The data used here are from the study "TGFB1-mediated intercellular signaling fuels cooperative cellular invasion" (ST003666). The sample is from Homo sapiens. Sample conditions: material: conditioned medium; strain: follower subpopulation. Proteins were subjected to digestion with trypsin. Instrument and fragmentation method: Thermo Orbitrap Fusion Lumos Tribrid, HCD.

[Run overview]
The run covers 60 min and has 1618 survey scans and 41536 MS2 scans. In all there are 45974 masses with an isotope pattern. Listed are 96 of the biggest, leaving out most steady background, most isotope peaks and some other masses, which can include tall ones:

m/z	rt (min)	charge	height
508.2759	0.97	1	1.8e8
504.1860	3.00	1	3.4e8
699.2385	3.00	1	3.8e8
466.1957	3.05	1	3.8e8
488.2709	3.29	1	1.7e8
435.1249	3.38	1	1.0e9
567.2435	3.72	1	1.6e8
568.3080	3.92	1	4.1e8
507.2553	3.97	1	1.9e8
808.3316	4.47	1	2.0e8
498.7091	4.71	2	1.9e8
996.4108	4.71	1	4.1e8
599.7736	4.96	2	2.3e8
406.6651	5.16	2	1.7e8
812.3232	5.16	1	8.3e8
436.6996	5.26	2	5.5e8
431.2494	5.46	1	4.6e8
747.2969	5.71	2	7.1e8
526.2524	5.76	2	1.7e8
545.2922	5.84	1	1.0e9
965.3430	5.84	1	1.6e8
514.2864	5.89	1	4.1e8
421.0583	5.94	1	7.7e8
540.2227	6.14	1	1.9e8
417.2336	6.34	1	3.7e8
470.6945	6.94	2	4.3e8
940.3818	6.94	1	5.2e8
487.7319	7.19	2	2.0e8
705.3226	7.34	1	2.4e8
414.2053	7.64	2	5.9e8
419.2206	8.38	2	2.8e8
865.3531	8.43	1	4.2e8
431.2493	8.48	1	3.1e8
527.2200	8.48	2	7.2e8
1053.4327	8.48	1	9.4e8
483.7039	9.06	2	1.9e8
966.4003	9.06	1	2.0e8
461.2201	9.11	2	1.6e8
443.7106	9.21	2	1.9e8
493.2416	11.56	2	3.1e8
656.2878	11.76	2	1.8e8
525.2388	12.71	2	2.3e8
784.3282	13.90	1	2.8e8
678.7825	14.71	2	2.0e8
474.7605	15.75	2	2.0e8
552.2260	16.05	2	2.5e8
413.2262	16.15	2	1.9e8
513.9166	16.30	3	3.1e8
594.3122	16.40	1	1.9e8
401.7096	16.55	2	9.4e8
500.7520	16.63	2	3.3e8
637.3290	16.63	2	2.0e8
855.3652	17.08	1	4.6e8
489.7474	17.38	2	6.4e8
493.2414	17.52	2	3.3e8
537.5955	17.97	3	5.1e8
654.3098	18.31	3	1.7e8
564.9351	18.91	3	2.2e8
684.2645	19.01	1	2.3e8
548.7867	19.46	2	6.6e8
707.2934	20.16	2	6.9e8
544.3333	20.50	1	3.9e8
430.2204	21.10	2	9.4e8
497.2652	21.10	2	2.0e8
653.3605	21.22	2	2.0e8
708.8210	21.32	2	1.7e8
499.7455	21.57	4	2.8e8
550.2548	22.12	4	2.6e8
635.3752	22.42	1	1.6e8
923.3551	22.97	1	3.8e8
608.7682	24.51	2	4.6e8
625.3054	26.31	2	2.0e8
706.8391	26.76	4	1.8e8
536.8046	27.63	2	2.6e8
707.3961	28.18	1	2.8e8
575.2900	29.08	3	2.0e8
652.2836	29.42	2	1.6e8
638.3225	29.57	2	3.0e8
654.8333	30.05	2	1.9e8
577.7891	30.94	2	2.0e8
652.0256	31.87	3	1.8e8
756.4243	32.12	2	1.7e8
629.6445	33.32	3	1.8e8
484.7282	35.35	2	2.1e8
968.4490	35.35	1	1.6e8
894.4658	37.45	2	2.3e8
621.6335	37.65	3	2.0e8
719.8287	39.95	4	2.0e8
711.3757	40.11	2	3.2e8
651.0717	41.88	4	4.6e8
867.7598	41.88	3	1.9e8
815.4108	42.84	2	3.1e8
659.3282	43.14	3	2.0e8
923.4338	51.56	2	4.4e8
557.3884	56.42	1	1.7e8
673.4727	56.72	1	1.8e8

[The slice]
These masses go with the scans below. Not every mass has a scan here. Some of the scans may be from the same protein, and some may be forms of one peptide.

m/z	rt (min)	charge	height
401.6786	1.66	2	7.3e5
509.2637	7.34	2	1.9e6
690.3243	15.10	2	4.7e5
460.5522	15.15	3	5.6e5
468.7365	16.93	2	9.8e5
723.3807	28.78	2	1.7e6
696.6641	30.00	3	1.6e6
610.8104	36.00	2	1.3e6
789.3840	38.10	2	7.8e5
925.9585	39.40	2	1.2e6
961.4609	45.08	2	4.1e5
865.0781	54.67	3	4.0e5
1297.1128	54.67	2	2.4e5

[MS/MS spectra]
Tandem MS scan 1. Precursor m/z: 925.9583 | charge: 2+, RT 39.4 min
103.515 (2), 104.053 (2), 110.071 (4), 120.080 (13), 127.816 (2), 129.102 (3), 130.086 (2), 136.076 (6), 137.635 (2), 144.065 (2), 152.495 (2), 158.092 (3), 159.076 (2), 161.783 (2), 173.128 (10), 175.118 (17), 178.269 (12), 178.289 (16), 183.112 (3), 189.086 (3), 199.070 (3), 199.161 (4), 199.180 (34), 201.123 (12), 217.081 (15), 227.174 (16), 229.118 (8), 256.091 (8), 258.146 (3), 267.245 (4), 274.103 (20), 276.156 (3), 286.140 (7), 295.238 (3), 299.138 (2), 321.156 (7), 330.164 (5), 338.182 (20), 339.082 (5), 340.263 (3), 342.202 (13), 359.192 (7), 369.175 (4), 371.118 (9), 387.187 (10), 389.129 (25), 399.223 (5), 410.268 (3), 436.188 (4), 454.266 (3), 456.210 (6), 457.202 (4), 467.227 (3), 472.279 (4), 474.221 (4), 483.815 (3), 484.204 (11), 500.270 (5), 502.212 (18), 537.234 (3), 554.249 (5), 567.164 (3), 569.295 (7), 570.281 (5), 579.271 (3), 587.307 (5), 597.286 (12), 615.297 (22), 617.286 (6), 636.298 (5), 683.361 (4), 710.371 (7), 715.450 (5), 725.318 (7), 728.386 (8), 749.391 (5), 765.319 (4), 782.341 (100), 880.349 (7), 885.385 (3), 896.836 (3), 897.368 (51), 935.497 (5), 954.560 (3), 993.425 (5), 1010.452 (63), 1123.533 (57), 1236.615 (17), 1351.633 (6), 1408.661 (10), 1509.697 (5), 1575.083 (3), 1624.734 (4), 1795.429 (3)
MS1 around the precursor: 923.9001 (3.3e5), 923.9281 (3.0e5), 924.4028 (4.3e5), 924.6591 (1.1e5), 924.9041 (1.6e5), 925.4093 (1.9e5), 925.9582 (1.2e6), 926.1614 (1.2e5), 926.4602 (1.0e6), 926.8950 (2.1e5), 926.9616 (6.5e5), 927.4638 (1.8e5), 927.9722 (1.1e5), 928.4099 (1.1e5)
Candidate: LLDTGDIIIDGGNSEYR
Chance of being right: 0.99
From: 6-phosphogluconate dehydrogenase, decarboxylating (PGD, P52209)
Labelled peaks:
- imm. Y, 136.076
- y1-NH3, 158.092
- int. TG, 159.076
- y1, 175.118
- int. DT-CO, 189.086
- int. DT-H2O, 199.070
- a2, 199.180
- int. LD-CO, 201.123
- int. DT, 217.081
- b2, 227.174
- int. LD, 229.118
- int. DTG-H2O, 256.091
- int. DTG, 274.103
- int. GDI, 286.140
- y2-NH3, 321.156
- int. LDT, 330.164
- y2, 338.182
- b3, 342.202
- int. LDTG, 387.187
- int. DTGD, 389.129
- int. GDII, 399.223
- y3, 467.227
- b5, 500.270
- y4-NH3, 537.234
- y4, 554.249
- b6-H2O, 597.286
- b6, 615.297
- b7-H2O, 710.371
- y6, 725.318
- b7, 728.386
- y7-NH3, 765.319
- y7, 782.341
- y8-NH3, 880.349
- y8, 897.368
- b9, 954.560
- y9-NH3, 993.425
- y9, 1010.452
- y10, 1123.533
- y11, 1236.615
- y12, 1351.633
- y13, 1408.661
- y14, 1509.697
- y15, 1624.734

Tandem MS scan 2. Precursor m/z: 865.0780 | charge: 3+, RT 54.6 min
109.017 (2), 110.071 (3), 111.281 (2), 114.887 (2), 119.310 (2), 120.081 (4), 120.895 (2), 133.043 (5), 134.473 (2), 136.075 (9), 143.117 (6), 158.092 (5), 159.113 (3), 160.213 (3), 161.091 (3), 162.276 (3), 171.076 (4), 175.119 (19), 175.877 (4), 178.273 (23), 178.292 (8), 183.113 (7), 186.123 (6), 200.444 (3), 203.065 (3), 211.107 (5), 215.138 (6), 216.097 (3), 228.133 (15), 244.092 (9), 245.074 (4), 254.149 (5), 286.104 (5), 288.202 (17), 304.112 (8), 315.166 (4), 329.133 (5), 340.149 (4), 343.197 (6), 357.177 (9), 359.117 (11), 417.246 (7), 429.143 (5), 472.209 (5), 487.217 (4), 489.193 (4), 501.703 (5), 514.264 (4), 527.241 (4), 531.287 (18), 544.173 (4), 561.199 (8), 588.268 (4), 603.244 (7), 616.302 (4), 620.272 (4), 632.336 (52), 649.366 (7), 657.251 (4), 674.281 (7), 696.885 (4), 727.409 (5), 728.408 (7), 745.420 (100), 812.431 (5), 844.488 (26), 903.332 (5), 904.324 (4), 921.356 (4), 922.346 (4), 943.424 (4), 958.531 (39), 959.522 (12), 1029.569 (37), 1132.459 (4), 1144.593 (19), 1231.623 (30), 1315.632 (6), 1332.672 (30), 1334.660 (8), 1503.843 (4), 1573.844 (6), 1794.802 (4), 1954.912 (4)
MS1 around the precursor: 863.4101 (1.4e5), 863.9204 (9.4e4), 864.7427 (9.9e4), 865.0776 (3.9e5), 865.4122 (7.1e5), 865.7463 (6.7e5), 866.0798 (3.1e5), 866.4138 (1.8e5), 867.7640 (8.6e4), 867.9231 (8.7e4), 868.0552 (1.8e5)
Candidate: LNEDMAC[Carbamidomethyl]SVAGITSDANVLTNELR
Chance of being right: 0.99
From: Proteasome subunit alpha type-4 (PSMA4, P25789)
Labelled peaks:
- imm. C(cam), 133.043
- y1-NH3, 158.092
- y1, 175.119
- int. SD, 203.065
- b2-NH3, 211.107
- int. IT, 215.138
- int. TN, 216.097
- b2, 228.133
- int. NE, 244.092
- int. TSD-H2O, 286.104
- y2, 288.202
- int. TSD, 304.112
- int. SVAG, 315.166
- b3-NH3, 340.149
- int. AGIT, 343.197
- b3, 357.177
- int. NED, 359.117
- y3, 417.246
- b4, 472.209
- y4-NH3, 514.264
- y4, 531.287
- b5, 603.244
- y5, 632.336
- b6-NH3, 657.251
- b6, 674.281
- y6-H2O, 727.409
- y6, 745.420
- y7, 844.488
- b8-H2O, 903.332
- b8-NH3, 904.324
- y8, 958.531
- y9, 1029.569
- y10, 1144.593
- y11, 1231.623
- y12, 1332.672

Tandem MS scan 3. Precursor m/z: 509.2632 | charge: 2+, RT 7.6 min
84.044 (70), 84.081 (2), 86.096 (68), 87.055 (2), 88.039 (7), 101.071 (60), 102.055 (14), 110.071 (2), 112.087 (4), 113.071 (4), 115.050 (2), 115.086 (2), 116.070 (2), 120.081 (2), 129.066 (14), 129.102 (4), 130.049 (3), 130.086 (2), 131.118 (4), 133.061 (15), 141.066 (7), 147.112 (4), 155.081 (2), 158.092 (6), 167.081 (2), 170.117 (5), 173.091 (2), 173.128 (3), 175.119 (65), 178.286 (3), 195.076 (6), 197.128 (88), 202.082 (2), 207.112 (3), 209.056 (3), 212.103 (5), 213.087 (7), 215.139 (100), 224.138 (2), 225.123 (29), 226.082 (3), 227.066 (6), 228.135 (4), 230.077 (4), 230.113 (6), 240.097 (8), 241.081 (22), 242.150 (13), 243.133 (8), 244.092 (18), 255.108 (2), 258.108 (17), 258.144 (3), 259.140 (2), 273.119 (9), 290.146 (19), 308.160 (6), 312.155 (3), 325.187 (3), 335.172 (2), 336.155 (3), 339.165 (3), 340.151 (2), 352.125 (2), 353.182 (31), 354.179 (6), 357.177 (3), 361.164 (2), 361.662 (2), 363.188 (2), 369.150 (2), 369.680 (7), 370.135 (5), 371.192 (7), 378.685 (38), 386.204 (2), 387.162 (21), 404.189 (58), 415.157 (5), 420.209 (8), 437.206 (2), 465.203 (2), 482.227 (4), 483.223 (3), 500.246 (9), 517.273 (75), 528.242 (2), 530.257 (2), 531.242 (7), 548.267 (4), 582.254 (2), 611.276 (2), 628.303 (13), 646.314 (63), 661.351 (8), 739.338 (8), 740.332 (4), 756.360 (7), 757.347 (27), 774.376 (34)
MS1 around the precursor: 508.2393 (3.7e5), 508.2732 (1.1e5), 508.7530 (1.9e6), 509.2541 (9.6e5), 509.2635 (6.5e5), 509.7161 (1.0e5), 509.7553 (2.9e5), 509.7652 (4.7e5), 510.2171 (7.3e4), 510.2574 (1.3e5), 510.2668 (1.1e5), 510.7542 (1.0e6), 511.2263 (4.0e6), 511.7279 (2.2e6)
Candidate: DQLLQGSEK
Chance of being right: 0.85
Other candidates: something else, probability 0.15
From: Metalloproteinase inhibitor 1 (TIMP1, P01033)
Labelled peaks:
- imm. E-H2O, 84.044
- imm. K-NH3, 84.081
- imm. L/I, 86.096
- a1, 88.039
- imm. Q, 101.071
- imm. E, 102.055
- y1-H2O, 129.102
- y1-NH3, 130.086
- y1, 147.112
- b2-H2O, 226.082
- b2-NH3, 227.066
- b2, 244.092
- y2-H2O, 258.144
- b3-H2O, 339.165
- b3-NH3, 340.151
- b3, 357.177
- y3, 363.188
- y4, 420.209
- y5-H2O, 530.257
- y5-NH3, 531.242
- y5, 548.267
- y6, 661.351

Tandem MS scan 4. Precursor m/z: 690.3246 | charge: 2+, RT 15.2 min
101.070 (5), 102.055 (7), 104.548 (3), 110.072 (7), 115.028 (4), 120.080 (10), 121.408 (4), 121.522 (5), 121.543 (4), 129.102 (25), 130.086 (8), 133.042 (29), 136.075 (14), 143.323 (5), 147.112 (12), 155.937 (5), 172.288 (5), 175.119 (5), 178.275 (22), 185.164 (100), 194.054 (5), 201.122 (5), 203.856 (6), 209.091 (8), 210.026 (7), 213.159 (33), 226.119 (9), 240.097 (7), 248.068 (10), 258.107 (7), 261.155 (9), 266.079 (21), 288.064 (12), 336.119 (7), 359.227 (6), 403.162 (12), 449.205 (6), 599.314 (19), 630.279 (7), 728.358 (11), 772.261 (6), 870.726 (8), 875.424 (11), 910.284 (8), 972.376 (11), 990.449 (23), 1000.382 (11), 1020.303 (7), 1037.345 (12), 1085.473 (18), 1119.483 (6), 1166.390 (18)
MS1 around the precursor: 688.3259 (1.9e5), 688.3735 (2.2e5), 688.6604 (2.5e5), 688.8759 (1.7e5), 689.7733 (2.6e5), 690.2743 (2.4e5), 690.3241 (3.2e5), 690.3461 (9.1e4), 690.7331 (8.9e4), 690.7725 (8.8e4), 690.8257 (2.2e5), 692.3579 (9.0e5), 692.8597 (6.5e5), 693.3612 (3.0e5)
Candidate: RVDIDEFDENK
Chance of being right: 0.99
From: Actin-related protein 2/3 complex subunit 5-like protein (ARPC5L, Q9BPX5)
Labelled peaks:
- imm. E, 102.055
- imm. F, 120.080
- y1-H2O, 129.102
- y1-NH3, 130.086
- y1, 147.112
- y2, 261.155
- b5, 599.314
- b6, 728.358
- b7, 875.424
- b8, 990.449

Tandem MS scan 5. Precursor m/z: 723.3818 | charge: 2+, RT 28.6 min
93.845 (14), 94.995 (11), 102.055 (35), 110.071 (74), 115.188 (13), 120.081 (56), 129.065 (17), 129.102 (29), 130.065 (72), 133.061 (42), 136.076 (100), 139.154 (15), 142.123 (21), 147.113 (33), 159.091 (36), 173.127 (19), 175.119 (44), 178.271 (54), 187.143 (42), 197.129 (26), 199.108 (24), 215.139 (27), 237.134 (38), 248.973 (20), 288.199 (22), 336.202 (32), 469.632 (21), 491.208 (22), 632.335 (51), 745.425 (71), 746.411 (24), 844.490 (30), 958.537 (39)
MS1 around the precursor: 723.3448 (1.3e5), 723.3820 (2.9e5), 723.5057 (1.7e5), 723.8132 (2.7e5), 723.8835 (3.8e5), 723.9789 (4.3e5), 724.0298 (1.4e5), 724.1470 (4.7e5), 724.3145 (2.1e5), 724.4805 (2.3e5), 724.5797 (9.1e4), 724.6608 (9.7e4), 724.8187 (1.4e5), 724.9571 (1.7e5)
Against scan 2, the neutral mass is about 1147.46 Da lighter. Shared peaks include scan 2's y1, y2, y5, y6, y7 and y8.
Candidate: ITSDANVLTNELR
Chance of being right: 0.99
From: Proteasome subunit alpha type-4 (PSMA4, P25789)
Labelled peaks:
- imm. E, 102.055
- y1, 175.119
- a2, 187.143
- b2-H2O, 197.129
- b2, 215.139
- y2, 288.199
- y5, 632.335
- y6, 745.425
- y7, 844.490
- y8, 958.537

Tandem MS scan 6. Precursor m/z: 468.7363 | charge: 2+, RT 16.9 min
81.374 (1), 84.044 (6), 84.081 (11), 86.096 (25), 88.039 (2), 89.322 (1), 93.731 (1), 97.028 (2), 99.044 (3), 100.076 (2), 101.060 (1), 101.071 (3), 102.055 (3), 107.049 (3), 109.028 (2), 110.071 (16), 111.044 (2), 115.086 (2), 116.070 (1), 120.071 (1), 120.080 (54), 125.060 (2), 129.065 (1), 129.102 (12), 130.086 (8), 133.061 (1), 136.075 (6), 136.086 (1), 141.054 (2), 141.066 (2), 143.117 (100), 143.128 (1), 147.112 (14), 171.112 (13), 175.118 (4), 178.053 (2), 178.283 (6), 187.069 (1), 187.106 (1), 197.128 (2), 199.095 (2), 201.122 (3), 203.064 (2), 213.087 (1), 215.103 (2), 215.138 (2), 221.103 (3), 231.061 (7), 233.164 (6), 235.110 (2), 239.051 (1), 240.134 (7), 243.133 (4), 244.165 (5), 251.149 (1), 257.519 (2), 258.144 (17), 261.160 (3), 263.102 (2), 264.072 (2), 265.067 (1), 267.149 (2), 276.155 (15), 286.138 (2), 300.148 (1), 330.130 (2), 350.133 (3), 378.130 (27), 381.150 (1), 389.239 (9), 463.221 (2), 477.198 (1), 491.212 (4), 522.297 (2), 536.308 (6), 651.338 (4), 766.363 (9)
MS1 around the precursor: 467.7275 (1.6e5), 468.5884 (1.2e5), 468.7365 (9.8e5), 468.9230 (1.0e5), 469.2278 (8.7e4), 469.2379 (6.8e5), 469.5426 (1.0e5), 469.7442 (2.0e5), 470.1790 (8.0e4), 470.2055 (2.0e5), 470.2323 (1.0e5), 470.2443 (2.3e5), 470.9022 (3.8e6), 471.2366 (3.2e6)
Candidate: AVDDFIEK
Chance of being right: 0.99
From: 6-phosphogluconate dehydrogenase, decarboxylating (PGD, P52209)
Labelled peaks:
- imm. E-H2O, 84.044
- imm. K-NH3, 84.081
- imm. L/I, 86.096
- imm. D, 88.039
- imm. E, 102.055
- imm. F, 120.080
- y1-H2O, 129.102
- y1-NH3, 130.086
- a2, 143.117
- y1, 147.112
- b2, 171.112
- int. VD-CO, 187.106
- int. DD-CO, 203.064
- int. VD, 215.103
- int. IE-CO, 215.138
- int. DD, 231.061
- int. FI-CO, 233.164
- int. IE, 243.133
- a3, 258.144
- int. FI, 261.160
- int. DF, 263.102
- y2, 276.155
- b3, 286.138
- int. VDD, 330.130
- int. DDF, 378.130
- y3, 389.239
- int. VDDF, 477.198
- int. DDFI, 491.212
- y4, 536.308
- y5, 651.338
- y6, 766.363

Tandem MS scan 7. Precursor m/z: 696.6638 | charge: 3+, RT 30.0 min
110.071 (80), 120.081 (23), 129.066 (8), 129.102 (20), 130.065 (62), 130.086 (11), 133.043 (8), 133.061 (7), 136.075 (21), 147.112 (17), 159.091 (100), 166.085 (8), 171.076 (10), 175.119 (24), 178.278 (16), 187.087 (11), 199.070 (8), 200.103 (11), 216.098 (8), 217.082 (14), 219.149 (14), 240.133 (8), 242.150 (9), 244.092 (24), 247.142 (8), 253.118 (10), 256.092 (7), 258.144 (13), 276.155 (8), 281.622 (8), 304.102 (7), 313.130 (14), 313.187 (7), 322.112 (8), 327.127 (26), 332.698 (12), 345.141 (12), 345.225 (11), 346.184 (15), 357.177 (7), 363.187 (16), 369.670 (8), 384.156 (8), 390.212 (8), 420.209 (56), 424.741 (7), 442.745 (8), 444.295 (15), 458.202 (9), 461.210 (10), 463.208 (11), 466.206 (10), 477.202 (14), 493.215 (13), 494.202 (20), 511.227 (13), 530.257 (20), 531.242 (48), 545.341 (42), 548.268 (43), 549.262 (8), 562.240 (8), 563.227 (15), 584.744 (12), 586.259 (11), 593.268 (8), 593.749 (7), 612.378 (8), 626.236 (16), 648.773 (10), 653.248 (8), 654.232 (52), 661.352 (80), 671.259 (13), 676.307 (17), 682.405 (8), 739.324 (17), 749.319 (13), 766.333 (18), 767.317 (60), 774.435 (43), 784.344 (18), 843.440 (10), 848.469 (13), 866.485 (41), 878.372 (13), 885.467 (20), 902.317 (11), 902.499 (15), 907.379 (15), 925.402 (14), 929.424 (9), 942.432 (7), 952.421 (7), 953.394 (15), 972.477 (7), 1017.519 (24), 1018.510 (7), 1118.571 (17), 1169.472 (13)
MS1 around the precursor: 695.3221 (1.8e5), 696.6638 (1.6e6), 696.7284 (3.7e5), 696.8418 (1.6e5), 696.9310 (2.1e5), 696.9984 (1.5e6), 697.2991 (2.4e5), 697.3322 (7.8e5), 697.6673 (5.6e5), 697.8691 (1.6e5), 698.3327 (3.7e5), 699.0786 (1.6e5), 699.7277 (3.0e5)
Relative to scan 3, this peptide measures about 1070.46 Da heavier. The peaks in common include that scan's y1, y3, y4, y5 and y6.
Candidate: QSGTHC[Carbamidomethyl]LWTDQLLQGSEK
Chance of being right: 0.99
From: Metalloproteinase inhibitor 1 (TIMP1, P01033)
Labelled peaks:
- imm. H, 110.071
- y1-H2O, 129.102
- y1-NH3, 130.086
- imm. C(cam), 133.043
- y1, 147.112
- imm. W, 159.091
- b2-NH3, 199.070
- b2, 216.098
- int. TD, 217.082
- int. QL, 242.150
- int. DQ, 244.092
- b3-NH3, 256.092
- y2-H2O, 258.144
- y2, 276.155
- b6-H2O(2+), 327.127
- int. TDQ, 345.141
- int. DQL, 357.177
- y3, 363.187
- b7-NH3(2+), 384.156
- y4, 420.209
- y8-H2O(2+), 442.745
- b8-NH3(2+), 477.202
- b5-H2O, 493.215
- b5-NH3, 494.202
- b5, 511.227
- y5-H2O, 530.257
- y5-NH3, 531.242
- y5, 548.268
- b10-H2O(2+), 584.744
- b10(2+), 593.749
- b11-H2O(2+), 648.773
- b6-H2O, 653.248
- b6-NH3, 654.232
- y6, 661.352
- b6, 671.259
- b7-H2O, 766.333
- b7-NH3, 767.317
- y7, 774.435
- b7, 784.344
- y8-NH3, 885.467
- y8, 902.499
- b8-NH3, 953.394
- y9, 1017.519
- y10, 1118.571
- b10-NH3, 1169.472

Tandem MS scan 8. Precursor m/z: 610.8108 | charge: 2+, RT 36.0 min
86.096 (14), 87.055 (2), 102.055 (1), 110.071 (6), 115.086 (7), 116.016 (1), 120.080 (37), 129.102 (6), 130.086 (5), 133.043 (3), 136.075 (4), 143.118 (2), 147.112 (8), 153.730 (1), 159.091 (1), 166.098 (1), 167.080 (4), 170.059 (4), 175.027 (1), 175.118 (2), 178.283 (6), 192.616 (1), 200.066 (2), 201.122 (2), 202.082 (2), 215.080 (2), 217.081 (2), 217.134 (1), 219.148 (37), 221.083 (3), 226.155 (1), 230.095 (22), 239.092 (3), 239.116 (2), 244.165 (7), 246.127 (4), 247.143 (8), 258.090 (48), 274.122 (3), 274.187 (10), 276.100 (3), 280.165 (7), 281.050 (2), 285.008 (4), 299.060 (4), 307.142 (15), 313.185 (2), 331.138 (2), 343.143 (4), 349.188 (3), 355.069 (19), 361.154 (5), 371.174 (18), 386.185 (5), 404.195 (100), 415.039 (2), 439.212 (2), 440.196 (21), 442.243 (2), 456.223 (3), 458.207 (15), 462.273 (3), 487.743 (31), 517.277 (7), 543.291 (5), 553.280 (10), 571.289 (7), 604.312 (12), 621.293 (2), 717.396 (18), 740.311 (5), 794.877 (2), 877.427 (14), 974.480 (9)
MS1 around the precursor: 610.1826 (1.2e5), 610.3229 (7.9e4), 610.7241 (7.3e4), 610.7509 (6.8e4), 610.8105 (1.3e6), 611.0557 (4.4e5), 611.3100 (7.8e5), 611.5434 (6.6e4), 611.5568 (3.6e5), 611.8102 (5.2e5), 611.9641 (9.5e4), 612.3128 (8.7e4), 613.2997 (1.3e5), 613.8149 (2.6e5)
Candidate: VFPC[Carbamidomethyl]LSIPC[Carbamidomethyl]K
Chance of being right: 0.99
From: Metalloproteinase inhibitor 1 (TIMP1, P01033)
Labelled peaks:
- imm. L/I, 86.096
- imm. F, 120.080
- y1-H2O, 129.102
- y1-NH3, 130.086
- imm. C(cam), 133.043
- y1, 147.112
- int. LS, 201.122
- a2, 219.148
- int. PC[Carbamidomethyl]-CO, 230.095
- int. C[Carbamidomethyl]L-CO, 246.127
- b2, 247.143
- int. PC[Carbamidomethyl], 258.090
- int. C[Carbamidomethyl]L, 274.122
- y2, 307.142
- int. C[Carbamidomethyl]LS-H2O, 343.143
- int. C[Carbamidomethyl]LS, 361.154
- int. PC[Carbamidomethyl]L, 371.174
- y3-H2O, 386.185
- y3, 404.195
- y7(2+), 439.212
- int. PC[Carbamidomethyl]LS, 458.207
- y8(2+), 487.743
- y4, 517.277
- int. PC[Carbamidomethyl]LSI, 571.289
- y5, 604.312
- y6, 717.396
- y7, 877.427
- y8, 974.480

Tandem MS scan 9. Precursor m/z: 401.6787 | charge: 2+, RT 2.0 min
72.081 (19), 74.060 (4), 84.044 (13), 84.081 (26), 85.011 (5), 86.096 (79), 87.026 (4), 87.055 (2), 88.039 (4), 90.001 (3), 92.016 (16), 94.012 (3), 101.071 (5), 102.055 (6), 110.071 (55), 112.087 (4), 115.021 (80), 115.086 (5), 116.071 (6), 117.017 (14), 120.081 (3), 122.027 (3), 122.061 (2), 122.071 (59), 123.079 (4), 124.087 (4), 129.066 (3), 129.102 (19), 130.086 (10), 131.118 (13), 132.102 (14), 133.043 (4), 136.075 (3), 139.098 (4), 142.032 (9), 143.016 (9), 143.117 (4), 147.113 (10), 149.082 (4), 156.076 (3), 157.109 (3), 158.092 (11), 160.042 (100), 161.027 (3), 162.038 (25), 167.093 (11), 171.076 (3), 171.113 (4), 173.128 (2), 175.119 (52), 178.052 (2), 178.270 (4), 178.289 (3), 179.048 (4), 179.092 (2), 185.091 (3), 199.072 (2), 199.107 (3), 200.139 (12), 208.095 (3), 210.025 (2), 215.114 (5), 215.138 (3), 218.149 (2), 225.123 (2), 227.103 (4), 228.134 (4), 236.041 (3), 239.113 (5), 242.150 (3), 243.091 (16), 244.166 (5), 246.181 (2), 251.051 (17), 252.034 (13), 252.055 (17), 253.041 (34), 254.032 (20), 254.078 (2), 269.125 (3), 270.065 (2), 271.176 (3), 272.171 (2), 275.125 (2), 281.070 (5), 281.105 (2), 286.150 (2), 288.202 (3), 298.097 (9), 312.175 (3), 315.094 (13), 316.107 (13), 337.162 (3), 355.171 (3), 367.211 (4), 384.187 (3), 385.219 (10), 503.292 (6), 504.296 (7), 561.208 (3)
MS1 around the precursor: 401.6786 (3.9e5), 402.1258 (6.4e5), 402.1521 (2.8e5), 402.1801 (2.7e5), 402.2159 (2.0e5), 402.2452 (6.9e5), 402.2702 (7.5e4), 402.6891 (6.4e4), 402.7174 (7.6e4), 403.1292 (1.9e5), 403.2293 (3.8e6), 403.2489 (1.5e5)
Candidate: no reliable match

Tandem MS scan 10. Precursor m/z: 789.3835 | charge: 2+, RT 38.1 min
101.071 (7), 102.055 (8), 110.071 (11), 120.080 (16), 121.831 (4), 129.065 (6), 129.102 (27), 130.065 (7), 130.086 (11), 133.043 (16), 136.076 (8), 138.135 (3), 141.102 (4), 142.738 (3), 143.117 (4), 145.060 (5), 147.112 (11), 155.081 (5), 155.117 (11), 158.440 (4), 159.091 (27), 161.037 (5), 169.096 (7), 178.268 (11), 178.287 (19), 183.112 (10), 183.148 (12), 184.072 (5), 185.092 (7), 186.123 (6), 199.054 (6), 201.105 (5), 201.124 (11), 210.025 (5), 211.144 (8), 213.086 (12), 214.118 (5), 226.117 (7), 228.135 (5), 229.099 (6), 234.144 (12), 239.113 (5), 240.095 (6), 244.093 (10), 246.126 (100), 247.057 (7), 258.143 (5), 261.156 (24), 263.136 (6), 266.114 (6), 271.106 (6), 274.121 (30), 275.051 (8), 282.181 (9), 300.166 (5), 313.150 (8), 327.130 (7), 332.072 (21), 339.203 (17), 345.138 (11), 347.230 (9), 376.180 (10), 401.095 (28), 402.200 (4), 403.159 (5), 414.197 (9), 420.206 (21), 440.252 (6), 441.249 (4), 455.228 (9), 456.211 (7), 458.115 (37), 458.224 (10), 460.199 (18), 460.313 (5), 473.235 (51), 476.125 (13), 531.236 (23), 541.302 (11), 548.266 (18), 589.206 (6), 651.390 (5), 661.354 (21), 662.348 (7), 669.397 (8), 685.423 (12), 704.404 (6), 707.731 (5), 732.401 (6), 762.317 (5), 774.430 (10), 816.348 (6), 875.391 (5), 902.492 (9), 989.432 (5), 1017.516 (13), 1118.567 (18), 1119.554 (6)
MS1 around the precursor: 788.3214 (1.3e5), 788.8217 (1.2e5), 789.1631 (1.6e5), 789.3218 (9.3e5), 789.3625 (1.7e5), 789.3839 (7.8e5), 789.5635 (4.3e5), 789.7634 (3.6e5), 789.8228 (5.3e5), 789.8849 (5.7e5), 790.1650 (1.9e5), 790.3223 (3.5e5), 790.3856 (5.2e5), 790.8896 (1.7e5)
Compared with scan 7, the neutral mass is about 510.22 Da lighter. The peaks in common include that scan's y1, y4, y5, y6, y7, y8, y9 and y10. Shifted by that mass: scan 7's b7 to 274.121 (b2 here).
Candidate: C[Carbamidomethyl]LWTDQLLQGSEK
Chance of being right: 0.99
From: Metalloproteinase inhibitor 1 (TIMP1, P01033)
Labelled peaks:
- imm. Q, 101.071
- imm. E, 102.055
- y1-H2O, 129.102
- y1-NH3, 130.086
- a1, 133.043
- y1, 147.112
- imm. W, 159.091
- a2, 246.126
- y2-H2O, 258.143
- b2, 274.121
- int. TDQ-H2O, 327.130
- int. TDQ, 345.138
- y4-H2O, 402.200
- int. WTD, 403.159
- y4, 420.206
- int. TDQL, 458.224
- b3, 460.199
- y5-NH3, 531.236
- y5, 548.266
- y6, 661.354
- y7, 774.430
- y8, 902.492
- y9, 1017.516
- y10, 1118.567

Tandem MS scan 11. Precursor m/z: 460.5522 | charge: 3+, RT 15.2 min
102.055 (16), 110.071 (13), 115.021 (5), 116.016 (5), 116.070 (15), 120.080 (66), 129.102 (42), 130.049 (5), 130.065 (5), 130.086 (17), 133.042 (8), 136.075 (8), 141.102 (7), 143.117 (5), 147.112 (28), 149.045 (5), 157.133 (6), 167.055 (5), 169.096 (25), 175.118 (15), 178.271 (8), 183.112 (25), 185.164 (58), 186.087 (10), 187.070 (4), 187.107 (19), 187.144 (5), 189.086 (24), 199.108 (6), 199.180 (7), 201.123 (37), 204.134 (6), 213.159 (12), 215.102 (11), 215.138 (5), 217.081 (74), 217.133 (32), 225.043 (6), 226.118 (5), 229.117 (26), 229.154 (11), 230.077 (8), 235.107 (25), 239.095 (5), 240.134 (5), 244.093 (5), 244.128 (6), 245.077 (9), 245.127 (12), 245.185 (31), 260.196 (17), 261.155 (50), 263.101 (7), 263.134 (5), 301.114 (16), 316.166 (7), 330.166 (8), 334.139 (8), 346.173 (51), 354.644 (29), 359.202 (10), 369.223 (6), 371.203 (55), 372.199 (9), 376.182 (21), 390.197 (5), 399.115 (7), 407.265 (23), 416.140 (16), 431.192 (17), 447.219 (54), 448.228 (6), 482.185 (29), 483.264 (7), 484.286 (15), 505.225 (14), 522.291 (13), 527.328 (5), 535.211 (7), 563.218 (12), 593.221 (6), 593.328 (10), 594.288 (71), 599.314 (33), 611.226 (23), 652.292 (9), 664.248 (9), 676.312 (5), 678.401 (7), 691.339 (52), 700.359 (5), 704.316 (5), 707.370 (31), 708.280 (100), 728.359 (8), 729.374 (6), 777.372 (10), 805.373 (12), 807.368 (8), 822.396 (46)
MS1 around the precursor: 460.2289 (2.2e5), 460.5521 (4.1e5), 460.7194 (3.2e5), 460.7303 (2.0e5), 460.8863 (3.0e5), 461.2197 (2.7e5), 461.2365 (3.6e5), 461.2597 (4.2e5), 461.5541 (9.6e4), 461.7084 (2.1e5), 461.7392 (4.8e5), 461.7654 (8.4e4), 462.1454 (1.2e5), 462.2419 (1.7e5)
The same neutral mass as scan 4, in a different charge state and at about the same time. Recurring here: that scan's b5, b6, y1 and y2.
Candidate: RVDIDEFDENK
Chance of being right: 0.99
From: Actin-related protein 2/3 complex subunit 5-like protein (ARPC5L, Q9BPX5)
Labelled peaks:
- imm. E, 102.055
- b2-NH3(2+), 120.080
- y1-H2O, 129.102
- y1-NH3, 130.086
- y1, 147.112
- y2-NH3, 244.128
- y2, 261.155
- b3, 371.203
- y3, 390.197
- b4, 484.286
- y4, 505.225
- b5, 599.314
- y5, 652.292
- a6, 700.359
- b6, 728.359

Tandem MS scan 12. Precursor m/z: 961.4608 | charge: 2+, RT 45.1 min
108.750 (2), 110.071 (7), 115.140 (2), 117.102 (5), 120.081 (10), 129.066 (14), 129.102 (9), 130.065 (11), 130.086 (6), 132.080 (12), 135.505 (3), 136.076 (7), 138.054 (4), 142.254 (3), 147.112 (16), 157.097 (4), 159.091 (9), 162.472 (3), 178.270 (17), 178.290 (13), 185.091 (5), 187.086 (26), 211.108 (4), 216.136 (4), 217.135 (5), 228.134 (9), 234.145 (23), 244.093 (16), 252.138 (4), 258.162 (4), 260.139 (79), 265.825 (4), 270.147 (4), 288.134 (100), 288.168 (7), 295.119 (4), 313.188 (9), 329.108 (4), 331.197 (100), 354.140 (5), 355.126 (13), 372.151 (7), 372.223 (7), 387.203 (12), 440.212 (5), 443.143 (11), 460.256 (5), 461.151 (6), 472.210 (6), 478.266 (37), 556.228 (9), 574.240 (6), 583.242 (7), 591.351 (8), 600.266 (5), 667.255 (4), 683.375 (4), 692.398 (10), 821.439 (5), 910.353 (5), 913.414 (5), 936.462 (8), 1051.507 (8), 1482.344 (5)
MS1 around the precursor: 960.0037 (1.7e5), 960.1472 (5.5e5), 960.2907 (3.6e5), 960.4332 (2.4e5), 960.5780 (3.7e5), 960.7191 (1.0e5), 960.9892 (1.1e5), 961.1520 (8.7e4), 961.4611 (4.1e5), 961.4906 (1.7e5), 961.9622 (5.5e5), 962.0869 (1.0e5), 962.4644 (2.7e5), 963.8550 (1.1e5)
Candidate: TWVQDQLDDETLFPSK
Chance of being right: 0.99
From: MOB kinase activator 1A (MOB1A, Q9H8S9) (or a close relative)
Labelled peaks:
- imm. F, 120.081
- y1-H2O, 129.102
- y1-NH3, 130.086
- y1, 147.112
- int. PS-CO, 157.097
- imm. W, 159.091
- int. PS, 185.091
- y2-H2O, 216.136
- int. VQ, 228.134
- y2, 234.145
- int. QD, 244.093
- a2, 260.139
- b2, 288.134
- y3-H2O, 313.188
- y3, 331.197
- int. QDQ, 372.151
- b3, 387.203
- y4-H2O, 460.256
- int. DDET, 461.151
- y4, 478.266
- y5, 591.351
- y6, 692.398
- y7, 821.439
- y8, 936.462

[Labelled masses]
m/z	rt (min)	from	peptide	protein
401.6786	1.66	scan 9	not assigned	-
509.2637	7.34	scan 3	DQLLQGSEK	TIMP1
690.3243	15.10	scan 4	RVDIDEFDENK	ARPC5L
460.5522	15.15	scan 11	RVDIDEFDENK	ARPC5L
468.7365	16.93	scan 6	AVDDFIEK	PGD
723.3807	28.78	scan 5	ITSDANVLTNELR	PSMA4
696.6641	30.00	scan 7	QSGTHC[Carbamidomethyl]LWTDQLLQGSEK	TIMP1
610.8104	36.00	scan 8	VFPC[Carbamidomethyl]LSIPC[Carbamidomethyl]K	TIMP1
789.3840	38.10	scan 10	C[Carbamidomethyl]LWTDQLLQGSEK	TIMP1
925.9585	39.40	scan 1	LLDTGDIIIDGGNSEYR	PGD
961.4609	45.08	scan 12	TWVQDQLDDETLFPSK	MOB1A (or a close relative)
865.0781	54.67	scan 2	LNEDMAC[Carbamidomethyl]SVAGITSDANVLTNELR	PSMA4
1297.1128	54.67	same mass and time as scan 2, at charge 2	LNEDMAC[Carbamidomethyl]SVAGITSDANVLTNELR	PSMA4

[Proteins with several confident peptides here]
- Scans 1 and 6: 2 peptides of 6-phosphogluconate dehydrogenase, decarboxylating (PGD, P52209). These scans cover residues 80-87 and 91-107 of its 483 residues.
- Scans 2 and 5: 2 peptides of Proteasome subunit alpha type-4 (PSMA4, P25789). These scans cover residues 68-91 of its 261 residues.
- Scans 3, 7, 8 and 10: 4 peptides of Metalloproteinase inhibitor 1 (TIMP1, P01033). These scans cover residues 152-161 and 163-180 of its 207 residues.